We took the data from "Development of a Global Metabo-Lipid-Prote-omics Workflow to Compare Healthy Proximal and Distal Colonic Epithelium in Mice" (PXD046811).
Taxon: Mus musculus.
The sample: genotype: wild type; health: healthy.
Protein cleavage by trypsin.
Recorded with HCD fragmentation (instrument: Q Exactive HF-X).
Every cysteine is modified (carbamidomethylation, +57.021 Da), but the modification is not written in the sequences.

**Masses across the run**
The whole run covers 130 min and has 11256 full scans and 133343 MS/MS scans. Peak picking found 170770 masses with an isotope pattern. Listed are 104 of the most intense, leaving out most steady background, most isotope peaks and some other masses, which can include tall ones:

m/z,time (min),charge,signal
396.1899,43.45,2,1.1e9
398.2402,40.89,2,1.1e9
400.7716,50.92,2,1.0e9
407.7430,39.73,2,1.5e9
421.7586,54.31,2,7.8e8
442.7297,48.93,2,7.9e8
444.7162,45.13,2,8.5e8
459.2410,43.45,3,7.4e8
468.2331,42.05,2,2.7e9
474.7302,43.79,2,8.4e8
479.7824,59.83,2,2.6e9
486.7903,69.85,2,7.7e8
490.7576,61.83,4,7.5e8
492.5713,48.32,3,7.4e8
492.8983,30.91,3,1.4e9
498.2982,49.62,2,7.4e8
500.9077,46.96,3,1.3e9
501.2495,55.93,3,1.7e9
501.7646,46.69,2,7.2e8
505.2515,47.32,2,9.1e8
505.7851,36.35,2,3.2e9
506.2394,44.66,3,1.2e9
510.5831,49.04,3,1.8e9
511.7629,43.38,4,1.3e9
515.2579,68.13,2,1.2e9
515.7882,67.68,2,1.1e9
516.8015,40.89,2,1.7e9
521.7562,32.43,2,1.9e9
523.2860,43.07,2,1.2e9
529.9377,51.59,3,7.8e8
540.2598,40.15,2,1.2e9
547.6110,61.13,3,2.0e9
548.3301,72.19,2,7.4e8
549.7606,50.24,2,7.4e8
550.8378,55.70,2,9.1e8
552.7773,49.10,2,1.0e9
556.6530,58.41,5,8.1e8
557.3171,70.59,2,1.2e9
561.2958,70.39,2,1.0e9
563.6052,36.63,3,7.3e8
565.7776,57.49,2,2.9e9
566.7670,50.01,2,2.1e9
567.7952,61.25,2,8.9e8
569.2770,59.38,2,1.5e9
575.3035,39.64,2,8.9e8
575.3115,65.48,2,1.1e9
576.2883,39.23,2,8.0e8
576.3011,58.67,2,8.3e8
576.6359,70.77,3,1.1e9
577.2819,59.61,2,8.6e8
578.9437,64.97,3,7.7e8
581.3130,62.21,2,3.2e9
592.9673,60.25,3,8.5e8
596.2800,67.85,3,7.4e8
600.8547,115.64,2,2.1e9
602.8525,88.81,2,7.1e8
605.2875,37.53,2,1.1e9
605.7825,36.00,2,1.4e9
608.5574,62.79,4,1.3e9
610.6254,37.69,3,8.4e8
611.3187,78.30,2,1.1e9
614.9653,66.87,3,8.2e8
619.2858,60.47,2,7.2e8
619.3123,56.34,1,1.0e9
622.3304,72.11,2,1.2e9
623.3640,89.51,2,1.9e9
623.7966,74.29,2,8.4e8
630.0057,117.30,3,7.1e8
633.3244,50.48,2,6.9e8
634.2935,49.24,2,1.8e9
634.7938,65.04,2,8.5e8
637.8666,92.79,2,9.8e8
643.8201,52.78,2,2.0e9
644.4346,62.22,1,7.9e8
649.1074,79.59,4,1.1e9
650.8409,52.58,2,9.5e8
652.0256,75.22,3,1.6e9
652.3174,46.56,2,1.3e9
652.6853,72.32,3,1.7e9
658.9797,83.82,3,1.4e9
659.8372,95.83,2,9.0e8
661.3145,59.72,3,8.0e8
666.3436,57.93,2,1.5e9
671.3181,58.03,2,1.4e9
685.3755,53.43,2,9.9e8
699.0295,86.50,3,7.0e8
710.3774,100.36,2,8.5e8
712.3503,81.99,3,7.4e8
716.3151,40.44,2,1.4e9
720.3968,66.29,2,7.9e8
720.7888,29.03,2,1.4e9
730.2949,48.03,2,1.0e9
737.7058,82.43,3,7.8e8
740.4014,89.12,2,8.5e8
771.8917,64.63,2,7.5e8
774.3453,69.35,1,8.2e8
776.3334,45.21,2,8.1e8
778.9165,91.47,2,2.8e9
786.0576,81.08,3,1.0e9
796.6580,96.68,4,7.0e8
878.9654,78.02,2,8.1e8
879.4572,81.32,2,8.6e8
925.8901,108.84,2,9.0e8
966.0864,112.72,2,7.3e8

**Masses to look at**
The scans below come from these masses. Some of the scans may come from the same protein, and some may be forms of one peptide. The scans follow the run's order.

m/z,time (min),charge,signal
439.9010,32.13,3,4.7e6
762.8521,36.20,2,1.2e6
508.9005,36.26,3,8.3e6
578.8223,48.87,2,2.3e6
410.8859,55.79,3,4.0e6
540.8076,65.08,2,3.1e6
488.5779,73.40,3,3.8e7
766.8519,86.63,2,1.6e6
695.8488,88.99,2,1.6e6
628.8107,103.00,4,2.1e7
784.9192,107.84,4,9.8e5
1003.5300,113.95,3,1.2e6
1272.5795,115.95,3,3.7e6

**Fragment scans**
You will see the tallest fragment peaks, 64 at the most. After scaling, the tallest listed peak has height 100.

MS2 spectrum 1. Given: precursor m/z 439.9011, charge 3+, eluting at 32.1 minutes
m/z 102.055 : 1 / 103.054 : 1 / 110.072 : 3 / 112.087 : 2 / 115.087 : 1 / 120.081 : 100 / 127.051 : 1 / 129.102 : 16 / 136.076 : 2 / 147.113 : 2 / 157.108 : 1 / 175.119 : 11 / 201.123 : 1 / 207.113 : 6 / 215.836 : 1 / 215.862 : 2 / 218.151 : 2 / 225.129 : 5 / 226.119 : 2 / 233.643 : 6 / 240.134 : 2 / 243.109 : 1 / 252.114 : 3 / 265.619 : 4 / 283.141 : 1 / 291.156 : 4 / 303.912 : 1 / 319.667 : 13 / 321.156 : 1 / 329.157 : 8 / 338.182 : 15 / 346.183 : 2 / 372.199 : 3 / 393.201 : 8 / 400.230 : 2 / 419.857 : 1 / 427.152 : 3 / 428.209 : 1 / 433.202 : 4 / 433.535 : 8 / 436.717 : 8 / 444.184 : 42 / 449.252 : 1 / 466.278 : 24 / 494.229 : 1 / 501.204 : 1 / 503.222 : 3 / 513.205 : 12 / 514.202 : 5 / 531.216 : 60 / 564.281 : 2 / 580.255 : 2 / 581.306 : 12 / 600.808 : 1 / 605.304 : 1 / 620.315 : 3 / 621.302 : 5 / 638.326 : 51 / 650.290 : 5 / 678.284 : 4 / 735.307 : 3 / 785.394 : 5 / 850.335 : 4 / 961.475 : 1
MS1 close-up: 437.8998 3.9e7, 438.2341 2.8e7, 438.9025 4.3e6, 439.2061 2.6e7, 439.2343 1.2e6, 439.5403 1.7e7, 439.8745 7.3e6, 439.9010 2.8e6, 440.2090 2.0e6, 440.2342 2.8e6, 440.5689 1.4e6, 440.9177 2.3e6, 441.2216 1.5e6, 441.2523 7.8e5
ID: VEKEEDGTLVAK (fairly confident)
Fragment matches: {"102.055": "imm. E", "129.102": "y(1)-H2O", "147.113": "y(1)", "201.123": "a(2)", "218.151": "y(2)", "600.808": "y(11)-H2O++", "961.475": "y(9)"}
Further peaks fit a co-eluting peptide: RGDDSFGDKYR, 3+, precursor 439.21. Ions: y(1) 175.119, b(3) 329.157, y(2) 338.182, b(4) 444.184, y(3) 466.278, b(5) 531.216, y(4) 581.306, y(5) 638.326, b(6) 678.284, b(7) 735.307, y(6) 785.394, b(8) 850.335

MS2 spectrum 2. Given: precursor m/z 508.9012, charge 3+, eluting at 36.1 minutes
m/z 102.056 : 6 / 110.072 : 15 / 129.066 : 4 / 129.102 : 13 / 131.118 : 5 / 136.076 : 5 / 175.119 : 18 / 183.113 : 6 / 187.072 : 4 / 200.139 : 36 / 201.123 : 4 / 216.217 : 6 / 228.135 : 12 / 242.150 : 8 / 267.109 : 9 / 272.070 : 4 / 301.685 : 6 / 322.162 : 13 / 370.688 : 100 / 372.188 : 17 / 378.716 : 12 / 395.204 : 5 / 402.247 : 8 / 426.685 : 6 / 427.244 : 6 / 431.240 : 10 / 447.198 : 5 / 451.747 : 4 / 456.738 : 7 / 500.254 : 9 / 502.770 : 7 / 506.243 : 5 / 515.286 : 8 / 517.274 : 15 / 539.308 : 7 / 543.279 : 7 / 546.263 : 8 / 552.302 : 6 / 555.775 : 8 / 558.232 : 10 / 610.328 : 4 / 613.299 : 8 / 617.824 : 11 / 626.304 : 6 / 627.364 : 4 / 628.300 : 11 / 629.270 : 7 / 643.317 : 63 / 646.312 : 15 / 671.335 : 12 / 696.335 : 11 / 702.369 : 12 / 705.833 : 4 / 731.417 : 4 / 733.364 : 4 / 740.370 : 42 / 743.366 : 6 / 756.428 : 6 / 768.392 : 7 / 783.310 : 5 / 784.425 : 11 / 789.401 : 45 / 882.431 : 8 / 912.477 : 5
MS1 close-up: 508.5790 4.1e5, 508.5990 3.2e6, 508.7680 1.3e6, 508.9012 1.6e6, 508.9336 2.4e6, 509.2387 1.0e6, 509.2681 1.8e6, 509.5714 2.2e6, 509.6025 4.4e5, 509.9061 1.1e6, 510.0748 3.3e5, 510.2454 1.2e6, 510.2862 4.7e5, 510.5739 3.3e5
ID: NGGGEVESVDYDRK (fairly confident)
Fragment matches: {"102.056": "imm. E", "129.102": "y(1)-H2O", "136.076": "imm. Y", "506.243": "y(8)++", "555.775": "y(9)++", "696.335": "y(5)", "705.833": "y(13)++", "882.431": "y(7)"}

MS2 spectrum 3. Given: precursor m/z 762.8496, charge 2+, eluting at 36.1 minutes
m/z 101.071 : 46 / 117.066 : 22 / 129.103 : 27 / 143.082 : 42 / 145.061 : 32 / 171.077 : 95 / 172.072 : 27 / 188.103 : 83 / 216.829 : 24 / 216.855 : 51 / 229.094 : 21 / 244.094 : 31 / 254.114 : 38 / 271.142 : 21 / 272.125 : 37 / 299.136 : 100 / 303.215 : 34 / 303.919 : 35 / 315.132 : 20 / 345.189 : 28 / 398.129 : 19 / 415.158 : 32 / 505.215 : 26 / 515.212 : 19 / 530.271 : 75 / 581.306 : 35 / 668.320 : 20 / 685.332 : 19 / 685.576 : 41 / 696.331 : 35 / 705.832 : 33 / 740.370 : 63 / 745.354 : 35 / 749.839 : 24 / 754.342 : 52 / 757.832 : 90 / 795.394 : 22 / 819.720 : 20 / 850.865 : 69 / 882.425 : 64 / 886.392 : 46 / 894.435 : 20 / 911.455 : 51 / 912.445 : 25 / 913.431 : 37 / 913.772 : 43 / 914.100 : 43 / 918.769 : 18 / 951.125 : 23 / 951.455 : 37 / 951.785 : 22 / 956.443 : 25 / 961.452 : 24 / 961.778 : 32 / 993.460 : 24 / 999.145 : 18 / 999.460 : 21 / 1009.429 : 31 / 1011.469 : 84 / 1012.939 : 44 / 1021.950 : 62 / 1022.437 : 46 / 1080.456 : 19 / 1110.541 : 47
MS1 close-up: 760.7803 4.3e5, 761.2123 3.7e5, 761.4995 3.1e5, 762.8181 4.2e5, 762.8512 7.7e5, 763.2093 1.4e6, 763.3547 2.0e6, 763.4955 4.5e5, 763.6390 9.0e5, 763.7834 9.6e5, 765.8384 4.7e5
The same neutral mass as scan 2, at another charge and at about the same time. Recurring here: scan 2's y(5), y(7) and y(13)++.
ID: NGGGEVESVDYDRK (confident)
Fragment matches: {"129.103": "y(1)-H2O", "172.072": "b(2)", "229.094": "b(3)", "244.094": "internal GGE", "303.215": "y(2)", "398.129": "b(5)-NH3", "415.158": "b(5)", "581.306": "y(4)", "668.320": "y(12)-H2O++", "696.331": "y(5)", "705.832": "y(13)++", "754.342": "prec-NH3++", "795.394": "y(6)", "882.425": "y(7)", "993.460": "y(8)-H2O", "1011.469": "y(8)", "1110.541": "y(9)"}

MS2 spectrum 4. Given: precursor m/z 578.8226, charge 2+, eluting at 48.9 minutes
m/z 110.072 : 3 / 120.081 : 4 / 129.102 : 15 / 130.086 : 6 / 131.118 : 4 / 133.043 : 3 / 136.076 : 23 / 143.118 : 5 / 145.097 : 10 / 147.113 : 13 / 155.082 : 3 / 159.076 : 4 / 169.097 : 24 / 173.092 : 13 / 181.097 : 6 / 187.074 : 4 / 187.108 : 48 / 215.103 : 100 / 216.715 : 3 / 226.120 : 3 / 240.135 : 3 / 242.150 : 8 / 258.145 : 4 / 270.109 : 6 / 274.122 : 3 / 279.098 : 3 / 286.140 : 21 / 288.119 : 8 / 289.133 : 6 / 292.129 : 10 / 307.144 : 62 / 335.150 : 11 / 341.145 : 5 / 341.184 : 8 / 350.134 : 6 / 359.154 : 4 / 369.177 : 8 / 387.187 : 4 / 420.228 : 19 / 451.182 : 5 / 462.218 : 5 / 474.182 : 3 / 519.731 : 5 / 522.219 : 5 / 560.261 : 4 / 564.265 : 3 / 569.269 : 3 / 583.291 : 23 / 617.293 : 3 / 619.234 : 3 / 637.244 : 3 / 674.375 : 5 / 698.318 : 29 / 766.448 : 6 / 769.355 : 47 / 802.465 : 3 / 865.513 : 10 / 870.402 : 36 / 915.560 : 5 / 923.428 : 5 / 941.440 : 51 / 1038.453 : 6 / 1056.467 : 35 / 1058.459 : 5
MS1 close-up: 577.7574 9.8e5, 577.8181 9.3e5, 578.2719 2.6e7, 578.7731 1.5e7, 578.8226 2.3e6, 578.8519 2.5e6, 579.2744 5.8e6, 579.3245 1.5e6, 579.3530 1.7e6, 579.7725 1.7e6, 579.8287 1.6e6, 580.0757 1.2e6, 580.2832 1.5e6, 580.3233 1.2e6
ID: YQVFSAVSKK (fairly confident)
Fragment matches: {"120.081": "imm. F", "129.102": "y(1)-H2O", "130.086": "y(1)-NH3", "136.076": "imm. Y", "147.113": "y(1)", "274.122": "b(2)-H2O", "292.129": "b(2)", "766.448": "y(7)", "865.513": "y(8)"}
Further peaks fit a co-eluting peptide: VDATADYICK, 2+, precursor 578.27. Ions: b(2) 215.103, b(3) 286.140, y(2) 307.144, b(4) 387.187, y(3) 420.228, y(4) 583.291, y(5) 698.318, y(6) 769.355, y(7) 870.402, y(8) 941.440, y(9) 1056.467

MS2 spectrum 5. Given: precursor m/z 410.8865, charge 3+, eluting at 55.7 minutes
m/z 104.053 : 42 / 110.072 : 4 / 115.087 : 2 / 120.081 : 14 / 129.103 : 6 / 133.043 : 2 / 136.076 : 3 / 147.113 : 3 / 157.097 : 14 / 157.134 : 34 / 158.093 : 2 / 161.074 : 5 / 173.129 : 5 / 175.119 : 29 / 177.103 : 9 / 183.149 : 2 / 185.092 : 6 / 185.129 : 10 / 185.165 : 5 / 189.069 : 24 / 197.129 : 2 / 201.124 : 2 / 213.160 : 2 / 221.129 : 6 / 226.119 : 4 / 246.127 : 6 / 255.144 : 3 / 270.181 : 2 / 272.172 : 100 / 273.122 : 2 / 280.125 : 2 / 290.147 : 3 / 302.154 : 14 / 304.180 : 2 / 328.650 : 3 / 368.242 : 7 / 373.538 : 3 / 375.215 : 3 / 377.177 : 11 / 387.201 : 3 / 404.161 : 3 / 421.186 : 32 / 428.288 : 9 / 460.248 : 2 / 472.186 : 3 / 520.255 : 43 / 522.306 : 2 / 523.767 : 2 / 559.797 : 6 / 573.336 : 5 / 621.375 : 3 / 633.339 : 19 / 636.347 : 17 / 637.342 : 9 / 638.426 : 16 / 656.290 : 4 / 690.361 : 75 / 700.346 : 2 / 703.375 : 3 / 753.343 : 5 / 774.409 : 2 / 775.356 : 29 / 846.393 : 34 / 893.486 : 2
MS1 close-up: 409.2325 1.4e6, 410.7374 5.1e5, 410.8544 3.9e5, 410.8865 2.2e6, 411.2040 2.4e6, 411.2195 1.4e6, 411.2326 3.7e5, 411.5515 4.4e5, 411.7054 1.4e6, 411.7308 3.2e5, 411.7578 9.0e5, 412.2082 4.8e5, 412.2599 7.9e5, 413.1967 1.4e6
ID: LAFRPQMDPR (fairly confident)
Fragment matches: {"104.053": "imm. M", "120.081": "imm. F", "157.134": "a(2)", "158.093": "y(1)-NH3", "175.119": "y(1)", "185.129": "b(2)", "255.144": "y(2)-NH3", "272.172": "y(2)", "375.215": "internal AFR", "387.201": "y(3)", "472.186": "internal PQMD", "520.255": "b(9)-NH3++", "523.767": "y(8)++"}
Further peaks fit a co-eluting peptide: MGLVMDR, 2+, precursor 411.20. Ions: b(2) 189.069, y(2) 290.147, b(3) 302.154, y(3) 421.186, y(5) 633.339, y(6) 690.361

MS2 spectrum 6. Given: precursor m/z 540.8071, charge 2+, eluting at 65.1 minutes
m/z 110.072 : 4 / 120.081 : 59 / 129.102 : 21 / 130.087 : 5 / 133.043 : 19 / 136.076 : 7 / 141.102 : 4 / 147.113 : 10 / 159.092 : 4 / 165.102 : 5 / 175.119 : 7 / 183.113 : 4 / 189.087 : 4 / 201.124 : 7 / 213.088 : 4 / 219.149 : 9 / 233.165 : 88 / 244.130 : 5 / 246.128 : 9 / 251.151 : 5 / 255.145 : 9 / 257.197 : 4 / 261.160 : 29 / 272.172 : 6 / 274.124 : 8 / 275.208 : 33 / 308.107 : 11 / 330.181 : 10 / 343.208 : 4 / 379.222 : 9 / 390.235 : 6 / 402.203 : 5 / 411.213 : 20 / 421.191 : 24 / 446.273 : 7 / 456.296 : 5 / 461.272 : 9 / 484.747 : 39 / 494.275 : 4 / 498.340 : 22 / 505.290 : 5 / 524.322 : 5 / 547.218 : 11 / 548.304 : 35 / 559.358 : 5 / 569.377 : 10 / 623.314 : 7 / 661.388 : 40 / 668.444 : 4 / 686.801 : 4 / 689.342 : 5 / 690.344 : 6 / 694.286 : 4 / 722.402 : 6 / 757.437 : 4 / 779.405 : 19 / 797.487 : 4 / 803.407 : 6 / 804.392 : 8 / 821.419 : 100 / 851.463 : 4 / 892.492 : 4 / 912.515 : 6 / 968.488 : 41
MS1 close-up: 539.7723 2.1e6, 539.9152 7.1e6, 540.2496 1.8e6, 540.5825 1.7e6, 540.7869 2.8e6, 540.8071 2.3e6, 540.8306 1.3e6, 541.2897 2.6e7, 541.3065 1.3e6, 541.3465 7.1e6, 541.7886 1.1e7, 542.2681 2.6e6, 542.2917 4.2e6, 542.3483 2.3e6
ID: APDEVLLAPR (fairly confident)
Fragment matches: {"141.102": "a(2)", "175.119": "y(1)", "255.145": "y(2)-NH3", "272.172": "y(2)", "343.208": "y(3)", "456.296": "y(4)", "505.290": "y(9)++", "569.377": "y(5)", "668.444": "y(6)", "797.487": "y(7)", "912.515": "y(8)"}

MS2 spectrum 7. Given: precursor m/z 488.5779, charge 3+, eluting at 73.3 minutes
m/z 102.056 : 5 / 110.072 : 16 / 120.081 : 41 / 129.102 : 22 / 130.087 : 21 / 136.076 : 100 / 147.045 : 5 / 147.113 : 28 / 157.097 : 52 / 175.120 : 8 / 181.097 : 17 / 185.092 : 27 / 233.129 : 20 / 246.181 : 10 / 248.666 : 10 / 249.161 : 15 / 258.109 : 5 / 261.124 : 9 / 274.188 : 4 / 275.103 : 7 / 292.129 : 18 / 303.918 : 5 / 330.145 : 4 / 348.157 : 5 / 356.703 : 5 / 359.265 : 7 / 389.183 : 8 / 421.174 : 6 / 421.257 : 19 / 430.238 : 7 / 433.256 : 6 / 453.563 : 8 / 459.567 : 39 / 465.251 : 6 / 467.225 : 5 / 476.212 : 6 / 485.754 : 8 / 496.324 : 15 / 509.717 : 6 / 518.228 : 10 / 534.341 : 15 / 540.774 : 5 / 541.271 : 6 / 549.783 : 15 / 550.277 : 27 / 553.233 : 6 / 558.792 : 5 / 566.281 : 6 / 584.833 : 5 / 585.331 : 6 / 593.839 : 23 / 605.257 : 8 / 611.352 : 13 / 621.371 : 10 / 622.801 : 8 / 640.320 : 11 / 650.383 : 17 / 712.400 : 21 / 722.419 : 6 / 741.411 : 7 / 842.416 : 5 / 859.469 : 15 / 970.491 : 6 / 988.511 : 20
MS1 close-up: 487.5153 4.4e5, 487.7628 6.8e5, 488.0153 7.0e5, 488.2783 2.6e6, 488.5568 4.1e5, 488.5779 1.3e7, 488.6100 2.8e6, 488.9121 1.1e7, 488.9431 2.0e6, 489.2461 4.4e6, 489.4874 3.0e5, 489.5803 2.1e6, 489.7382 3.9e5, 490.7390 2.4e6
ID: SPYQEFTDHLVK (confident)
Fragment matches: {"102.056": "imm. E", "110.072": "imm. H", "120.081": "imm. F", "129.102": "y(1)-H2O", "130.087": "y(1)-NH3", "136.076": "imm. Y", "147.113": "y(1)", "157.097": "a(2)", "185.092": "b(2)", "233.129": "internal PY-CO", "246.181": "y(2)", "248.666": "y(4)++", "258.109": "internal QE", "261.124": "internal PY", "292.129": "internal YQ", "330.145": "b(3)-H2O", "348.157": "b(3)", "356.703": "y(6)++", "359.265": "y(3)", "389.183": "internal PYQ", "421.174": "internal YQE", "430.238": "y(7)++", "459.567": "y(11)+++", "467.225": "internal TDHL", "476.212": "b(4)", "485.754": "y(8)-H2O++", "496.324": "y(4)", "518.228": "internal PYQE", "549.783": "y(9)-H2O++", "550.277": "y(9)-NH3++", "553.233": "b(9)++", "558.792": "y(9)++", "605.257": "b(5)", "611.352": "y(5)", "640.320": "y(10)++", "712.400": "y(6)", "859.469": "y(7)", "970.491": "y(8)-H2O", "988.511": "y(8)"}
Further peaks fit a co-eluting peptide: YLRPPNTSLFVR, 3+, precursor 488.28. Ions: y(1) 175.120, y(2) 274.188, y(3) 421.257, b(3) 433.256, y(4) 534.341, y(5) 621.371, y(6) 722.419

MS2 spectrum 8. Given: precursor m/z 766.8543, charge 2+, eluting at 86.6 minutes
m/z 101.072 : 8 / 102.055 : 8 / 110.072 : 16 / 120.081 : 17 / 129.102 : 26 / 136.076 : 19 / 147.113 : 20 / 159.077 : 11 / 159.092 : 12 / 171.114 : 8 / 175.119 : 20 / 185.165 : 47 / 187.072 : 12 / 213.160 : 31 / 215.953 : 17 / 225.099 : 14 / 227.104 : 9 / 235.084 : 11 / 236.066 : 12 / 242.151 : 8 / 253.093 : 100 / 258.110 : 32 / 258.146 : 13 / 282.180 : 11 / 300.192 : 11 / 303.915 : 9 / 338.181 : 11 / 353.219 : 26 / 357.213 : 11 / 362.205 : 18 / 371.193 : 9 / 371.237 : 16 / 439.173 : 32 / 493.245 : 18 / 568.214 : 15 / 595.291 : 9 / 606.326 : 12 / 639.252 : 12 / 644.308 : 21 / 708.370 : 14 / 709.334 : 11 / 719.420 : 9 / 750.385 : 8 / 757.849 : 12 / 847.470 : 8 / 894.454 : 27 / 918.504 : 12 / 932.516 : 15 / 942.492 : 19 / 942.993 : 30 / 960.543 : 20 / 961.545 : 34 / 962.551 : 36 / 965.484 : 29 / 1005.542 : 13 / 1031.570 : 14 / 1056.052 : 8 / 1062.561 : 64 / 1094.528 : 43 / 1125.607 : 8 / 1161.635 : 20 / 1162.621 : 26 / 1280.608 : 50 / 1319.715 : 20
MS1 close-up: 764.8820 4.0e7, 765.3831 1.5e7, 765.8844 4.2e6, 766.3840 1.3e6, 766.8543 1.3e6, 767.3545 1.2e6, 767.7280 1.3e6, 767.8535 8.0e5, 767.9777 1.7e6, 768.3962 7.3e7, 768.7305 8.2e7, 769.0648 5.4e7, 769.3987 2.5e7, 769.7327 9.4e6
ID: DHWEAWLQEYR (fairly confident)
Fragment matches: {"101.072": "imm. Q", "102.055": "imm. E", "110.072": "imm. H", "136.076": "imm. Y", "159.092": "imm. W", "175.119": "y(1)", "225.099": "a(2)", "235.084": "b(2)-H2O", "253.093": "b(2)", "338.181": "y(2)", "371.193": "internal LQE", "439.173": "b(3)", "568.214": "b(4)", "595.291": "y(4)", "639.252": "b(5)", "708.370": "y(5)", "709.334": "y(10)++", "757.849": "prec-H2O++", "894.454": "y(6)", "965.484": "y(7)", "1094.528": "y(8)", "1280.608": "y(9)"}

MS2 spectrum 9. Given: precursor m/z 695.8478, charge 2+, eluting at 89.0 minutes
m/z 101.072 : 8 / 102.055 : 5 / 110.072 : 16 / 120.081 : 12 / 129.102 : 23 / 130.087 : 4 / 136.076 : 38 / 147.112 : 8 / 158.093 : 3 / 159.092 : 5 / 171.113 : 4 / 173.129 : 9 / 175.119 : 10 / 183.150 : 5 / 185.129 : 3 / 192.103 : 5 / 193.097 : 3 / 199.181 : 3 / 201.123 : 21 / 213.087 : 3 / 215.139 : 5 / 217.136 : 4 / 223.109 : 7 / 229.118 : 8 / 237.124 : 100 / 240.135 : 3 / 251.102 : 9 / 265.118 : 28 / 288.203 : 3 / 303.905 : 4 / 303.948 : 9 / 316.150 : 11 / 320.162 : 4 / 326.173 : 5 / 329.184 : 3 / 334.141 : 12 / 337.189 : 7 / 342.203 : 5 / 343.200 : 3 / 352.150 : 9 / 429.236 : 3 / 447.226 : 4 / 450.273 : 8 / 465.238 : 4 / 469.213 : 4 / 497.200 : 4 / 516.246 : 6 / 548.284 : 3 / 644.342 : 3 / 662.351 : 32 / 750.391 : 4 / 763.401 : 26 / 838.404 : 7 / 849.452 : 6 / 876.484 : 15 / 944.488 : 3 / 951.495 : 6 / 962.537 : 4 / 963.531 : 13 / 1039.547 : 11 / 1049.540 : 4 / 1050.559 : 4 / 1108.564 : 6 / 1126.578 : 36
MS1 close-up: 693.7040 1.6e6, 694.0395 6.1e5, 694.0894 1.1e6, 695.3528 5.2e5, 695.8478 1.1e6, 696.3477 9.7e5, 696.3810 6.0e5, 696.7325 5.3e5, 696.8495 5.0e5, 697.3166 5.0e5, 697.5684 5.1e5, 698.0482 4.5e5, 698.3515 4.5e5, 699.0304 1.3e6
ID: TYSYLTPDLW[+3.9949]K (fairly confident)
Fragment matches: {"129.102": "y(1)-H2O", "130.087": "y(1)-NH3", "136.076": "imm. Y", "147.112": "y(1)", "159.092": "imm. W", "201.123": "internal DL-CO", "213.087": "internal PD", "215.139": "internal LT", "223.109": "internal YS-CO", "229.118": "internal DL", "237.124": "a(2)", "251.102": "internal YS", "265.118": "b(2)", "320.162": "y(2)-NH3", "326.173": "internal PDL", "334.141": "b(3)-H2O", "337.189": "y(2)", "352.150": "b(3)", "450.273": "y(3)", "465.238": "internal SYLT", "497.200": "b(4)-H2O", "516.246": "internal PDLW[+3.9949]", "644.342": "y(5)-H2O", "662.351": "y(5)", "763.401": "y(6)", "876.484": "y(7)", "1039.547": "y(8)", "1108.564": "y(9)-H2O", "1126.578": "y(9)"}

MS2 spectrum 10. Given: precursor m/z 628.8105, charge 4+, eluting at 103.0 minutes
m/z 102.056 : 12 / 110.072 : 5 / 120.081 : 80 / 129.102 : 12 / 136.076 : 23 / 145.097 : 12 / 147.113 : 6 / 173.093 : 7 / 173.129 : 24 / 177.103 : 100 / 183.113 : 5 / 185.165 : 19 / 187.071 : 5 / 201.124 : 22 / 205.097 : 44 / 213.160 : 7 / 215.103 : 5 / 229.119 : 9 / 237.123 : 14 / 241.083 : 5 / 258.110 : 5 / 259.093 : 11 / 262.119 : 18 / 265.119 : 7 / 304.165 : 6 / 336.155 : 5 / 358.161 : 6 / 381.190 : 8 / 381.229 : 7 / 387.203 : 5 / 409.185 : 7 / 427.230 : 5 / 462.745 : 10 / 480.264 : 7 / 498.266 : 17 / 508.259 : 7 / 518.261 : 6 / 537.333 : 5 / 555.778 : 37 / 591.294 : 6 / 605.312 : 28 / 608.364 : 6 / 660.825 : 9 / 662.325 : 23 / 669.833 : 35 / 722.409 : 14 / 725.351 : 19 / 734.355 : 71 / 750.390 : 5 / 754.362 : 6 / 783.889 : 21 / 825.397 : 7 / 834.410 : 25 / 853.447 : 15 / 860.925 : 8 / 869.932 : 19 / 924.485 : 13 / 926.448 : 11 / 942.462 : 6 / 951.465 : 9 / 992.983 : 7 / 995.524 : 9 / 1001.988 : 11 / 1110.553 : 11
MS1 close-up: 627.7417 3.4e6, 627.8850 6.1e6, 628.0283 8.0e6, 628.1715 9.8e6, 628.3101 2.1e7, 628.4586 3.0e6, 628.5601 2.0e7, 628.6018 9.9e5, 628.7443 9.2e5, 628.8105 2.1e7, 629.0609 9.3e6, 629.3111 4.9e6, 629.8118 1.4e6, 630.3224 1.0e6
ID: EEVAQNVISMGNHVVQM[+15.9949]EGTPVK (tentative); alternatively EEVAQNVISM[+15.9949]GNHVVQMEGTPVK (doubtful)
The site of the modification is ambiguous.
Fragment matches, assuming the first: {"102.056": "a(1)", "110.072": "imm. H", "129.102": "y(1)-H2O", "147.113": "y(1)", "241.083": "b(2)-H2O", "259.093": "b(2)", "358.161": "b(3)"}
Further peaks fit a co-eluting peptide: GFGFVTYATVEEVDAAMNARPHK, 4+, precursor 628.31. Ions: b(2) 205.097, b(3) 262.119, b(4) 409.185, b(5) 508.259, y(5) 608.364, y(6) 722.409, y(7) 853.447, y(8) 924.485, y(9) 995.524, y(10) 1110.553

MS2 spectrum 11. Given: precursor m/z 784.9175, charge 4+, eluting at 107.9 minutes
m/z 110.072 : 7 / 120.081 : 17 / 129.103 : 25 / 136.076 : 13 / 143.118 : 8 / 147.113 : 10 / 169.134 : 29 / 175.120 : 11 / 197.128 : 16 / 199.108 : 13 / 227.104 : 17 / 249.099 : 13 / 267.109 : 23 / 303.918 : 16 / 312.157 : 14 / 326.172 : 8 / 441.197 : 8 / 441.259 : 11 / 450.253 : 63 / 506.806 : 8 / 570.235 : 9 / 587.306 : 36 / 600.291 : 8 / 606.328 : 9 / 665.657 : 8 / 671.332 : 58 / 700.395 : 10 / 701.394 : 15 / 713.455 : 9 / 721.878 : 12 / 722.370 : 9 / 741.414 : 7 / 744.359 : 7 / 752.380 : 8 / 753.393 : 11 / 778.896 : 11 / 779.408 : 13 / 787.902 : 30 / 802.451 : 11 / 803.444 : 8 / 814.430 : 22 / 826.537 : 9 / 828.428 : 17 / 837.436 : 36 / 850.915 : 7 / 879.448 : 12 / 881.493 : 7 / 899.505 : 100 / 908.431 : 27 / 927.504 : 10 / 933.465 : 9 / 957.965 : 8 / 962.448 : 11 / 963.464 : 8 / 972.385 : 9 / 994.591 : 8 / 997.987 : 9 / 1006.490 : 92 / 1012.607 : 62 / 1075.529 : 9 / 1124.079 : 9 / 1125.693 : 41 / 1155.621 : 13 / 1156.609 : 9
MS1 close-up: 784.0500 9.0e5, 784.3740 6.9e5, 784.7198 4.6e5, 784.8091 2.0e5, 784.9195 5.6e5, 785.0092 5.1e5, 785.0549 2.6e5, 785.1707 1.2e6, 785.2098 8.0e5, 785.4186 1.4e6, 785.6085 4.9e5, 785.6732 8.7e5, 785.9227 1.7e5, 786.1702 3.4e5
ID: KTVLLTGLEGIPVDEETGEDLLNIHFQR (confident)
Fragment matches: {"110.072": "imm. H", "120.081": "imm. F", "169.134": "internal PV-CO", "175.120": "y(1)", "197.128": "internal PV", "312.157": "internal PVD", "441.197": "internal PVDE", "450.253": "y(3)", "506.806": "b(10)++", "587.306": "y(4)", "671.332": "y(17)+++", "700.395": "y(5)", "713.455": "b(7)", "721.878": "y(12)++", "814.430": "y(6)", "826.537": "b(8)", "850.915": "y(14)++", "908.431": "y(15)++", "927.504": "y(7)", "957.965": "y(16)++", "994.591": "b(10)-H2O", "997.987": "y(17)-NH3++", "1006.490": "y(17)++", "1012.607": "b(10)", "1125.693": "b(11)", "1155.621": "y(9)"}
Further peaks fit a co-eluting peptide: EHPHVSFVKLEAEAVPEVSEKYEISSVPTFLFFK, 5+, precursor 784.81. Ions: y(1) 147.113, b(2) 267.109, b(5) 600.291, y(6) 802.451, y(7) 899.505, b(8) 933.465

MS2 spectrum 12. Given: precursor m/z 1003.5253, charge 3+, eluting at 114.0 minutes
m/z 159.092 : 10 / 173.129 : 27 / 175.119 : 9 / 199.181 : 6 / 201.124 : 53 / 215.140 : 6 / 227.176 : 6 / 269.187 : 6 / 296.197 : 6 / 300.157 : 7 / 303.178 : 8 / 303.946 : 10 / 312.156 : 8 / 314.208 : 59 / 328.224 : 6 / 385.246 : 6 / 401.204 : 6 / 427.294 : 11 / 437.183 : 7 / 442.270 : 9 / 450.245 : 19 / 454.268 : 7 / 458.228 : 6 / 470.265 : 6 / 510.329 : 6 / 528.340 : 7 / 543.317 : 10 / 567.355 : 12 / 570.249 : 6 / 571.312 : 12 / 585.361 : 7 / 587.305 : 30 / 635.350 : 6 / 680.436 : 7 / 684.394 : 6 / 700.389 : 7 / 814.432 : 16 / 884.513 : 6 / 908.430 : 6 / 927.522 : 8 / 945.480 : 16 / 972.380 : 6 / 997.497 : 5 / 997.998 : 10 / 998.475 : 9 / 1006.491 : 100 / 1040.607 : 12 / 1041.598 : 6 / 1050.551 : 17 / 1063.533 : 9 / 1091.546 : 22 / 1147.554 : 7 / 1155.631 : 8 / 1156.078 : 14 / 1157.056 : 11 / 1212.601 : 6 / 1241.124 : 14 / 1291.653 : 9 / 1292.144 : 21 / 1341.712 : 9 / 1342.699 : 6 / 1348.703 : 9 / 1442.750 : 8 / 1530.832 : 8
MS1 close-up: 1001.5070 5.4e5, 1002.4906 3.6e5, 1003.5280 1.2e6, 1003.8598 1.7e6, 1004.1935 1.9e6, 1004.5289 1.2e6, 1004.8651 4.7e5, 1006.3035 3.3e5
Compared with scan 11, this peptide measures about 128.09 Da lighter. Shared peaks include scan 11's y(3), y(4), y(5), y(6), y(7), y(9), y(15)++ and y(17)++. Moved by the same mass: that scan's b(7) to 585.361 (b(6) here), b(10) to 884.513 (b(9) here).
ID: TVLLTGLEGIPVDEETGEDLLNIHFQR (confident)
Fragment matches: {"173.129": "a(2)", "175.119": "y(1)", "199.181": "internal LL-CO", "201.124": "b(2)", "215.140": "internal LT", "227.176": "internal LL", "296.197": "b(3)-H2O", "300.157": "internal GLE", "303.178": "y(2)", "312.156": "internal PVD", "314.208": "b(3)", "328.224": "internal LLT", "385.246": "internal LLTG", "401.204": "internal TGLE", "427.294": "b(4)", "450.245": "y(3)", "510.329": "b(5)-H2O", "528.340": "b(5)", "567.355": "b(6)-H2O", "585.361": "b(6)", "587.305": "y(4)", "680.436": "b(7)-H2O", "700.389": "y(5)", "814.432": "y(6)", "884.513": "b(9)", "908.430": "y(15)++", "927.522": "y(7)", "997.497": "y(17)-H2O++", "997.998": "y(17)-H2O++ isotope", "1006.491": "y(17)++", "1040.607": "y(8)", "1091.546": "y(19)++", "1147.554": "y(20)-NH3++", "1155.631": "y(9)", "1156.078": "y(20)++", "1212.601": "y(21)++", "1241.124": "y(22)++", "1291.653": "y(23)++", "1292.144": "y(23)++ isotope", "1341.712": "y(11)", "1442.750": "y(12)"}

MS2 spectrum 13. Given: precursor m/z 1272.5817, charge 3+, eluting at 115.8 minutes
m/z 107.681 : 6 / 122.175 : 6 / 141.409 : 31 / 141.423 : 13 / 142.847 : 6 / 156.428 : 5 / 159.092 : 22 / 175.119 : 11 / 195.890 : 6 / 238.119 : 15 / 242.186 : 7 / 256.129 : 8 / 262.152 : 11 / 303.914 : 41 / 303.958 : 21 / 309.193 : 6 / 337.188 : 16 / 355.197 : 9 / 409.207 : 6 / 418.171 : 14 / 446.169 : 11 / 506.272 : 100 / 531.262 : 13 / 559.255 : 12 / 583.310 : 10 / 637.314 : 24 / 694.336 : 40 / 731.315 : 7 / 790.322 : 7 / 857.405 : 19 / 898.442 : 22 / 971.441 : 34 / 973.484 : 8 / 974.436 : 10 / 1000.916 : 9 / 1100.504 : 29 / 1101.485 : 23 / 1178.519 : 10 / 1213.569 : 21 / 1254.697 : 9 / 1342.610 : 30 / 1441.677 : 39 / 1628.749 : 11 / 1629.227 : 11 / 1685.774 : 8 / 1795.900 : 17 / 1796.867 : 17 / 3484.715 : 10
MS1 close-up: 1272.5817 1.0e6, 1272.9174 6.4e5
ID: no peptide assigned

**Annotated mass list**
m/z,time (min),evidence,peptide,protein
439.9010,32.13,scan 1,VEKEEDGTLVAK,Selenoo
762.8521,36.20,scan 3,NGGGEVESVDYDRK,Nmi
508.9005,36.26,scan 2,NGGGEVESVDYDRK,Nmi
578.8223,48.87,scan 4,YQVFSAVSKK,Nmi
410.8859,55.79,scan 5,LAFRPQMDPR,Selenoo
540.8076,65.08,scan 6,APDEVLLAPR,Slc35b2
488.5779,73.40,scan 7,SPYQEFTDHLVK,Rps2
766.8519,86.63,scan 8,DHWEAWLQEYR,Selenoo
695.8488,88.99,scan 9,TYSYLTPDLW[+3.9949]K,Rps2
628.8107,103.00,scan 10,EEVAQNVISMGNHVVQM[+15.9949]EGTPVK (only a guess),"Nmi, if the peptide is right"
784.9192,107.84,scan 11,KTVLLTGLEGIPVDEETGEDLLNIHFQR,Nmi
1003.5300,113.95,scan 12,TVLLTGLEGIPVDEETGEDLLNIHFQR,Nmi
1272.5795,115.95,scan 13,unassigned,-

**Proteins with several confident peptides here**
- Scans 1, 5 and 8: 3 peptides of Protein adenylyltransferase SelO, mitochondrial (Selenoo, Q9DBC0). These scans cover residues 434-445, 493-502 and 554-564 of its 667 residues.
- Scans 2, 3, 4, 11 and 12: 4 peptides of N-myc-interactor (Nmi, O35309). These scans cover residues 187-200 and 247-283 of its 314 residues. Scan 10 may belong here too.
- Scans 7 and 9: 2 peptides of Small ribosomal subunit protein uS5 (Rps2, P25444). These scans cover residues 247-257 and 264-275 of its 293 residues.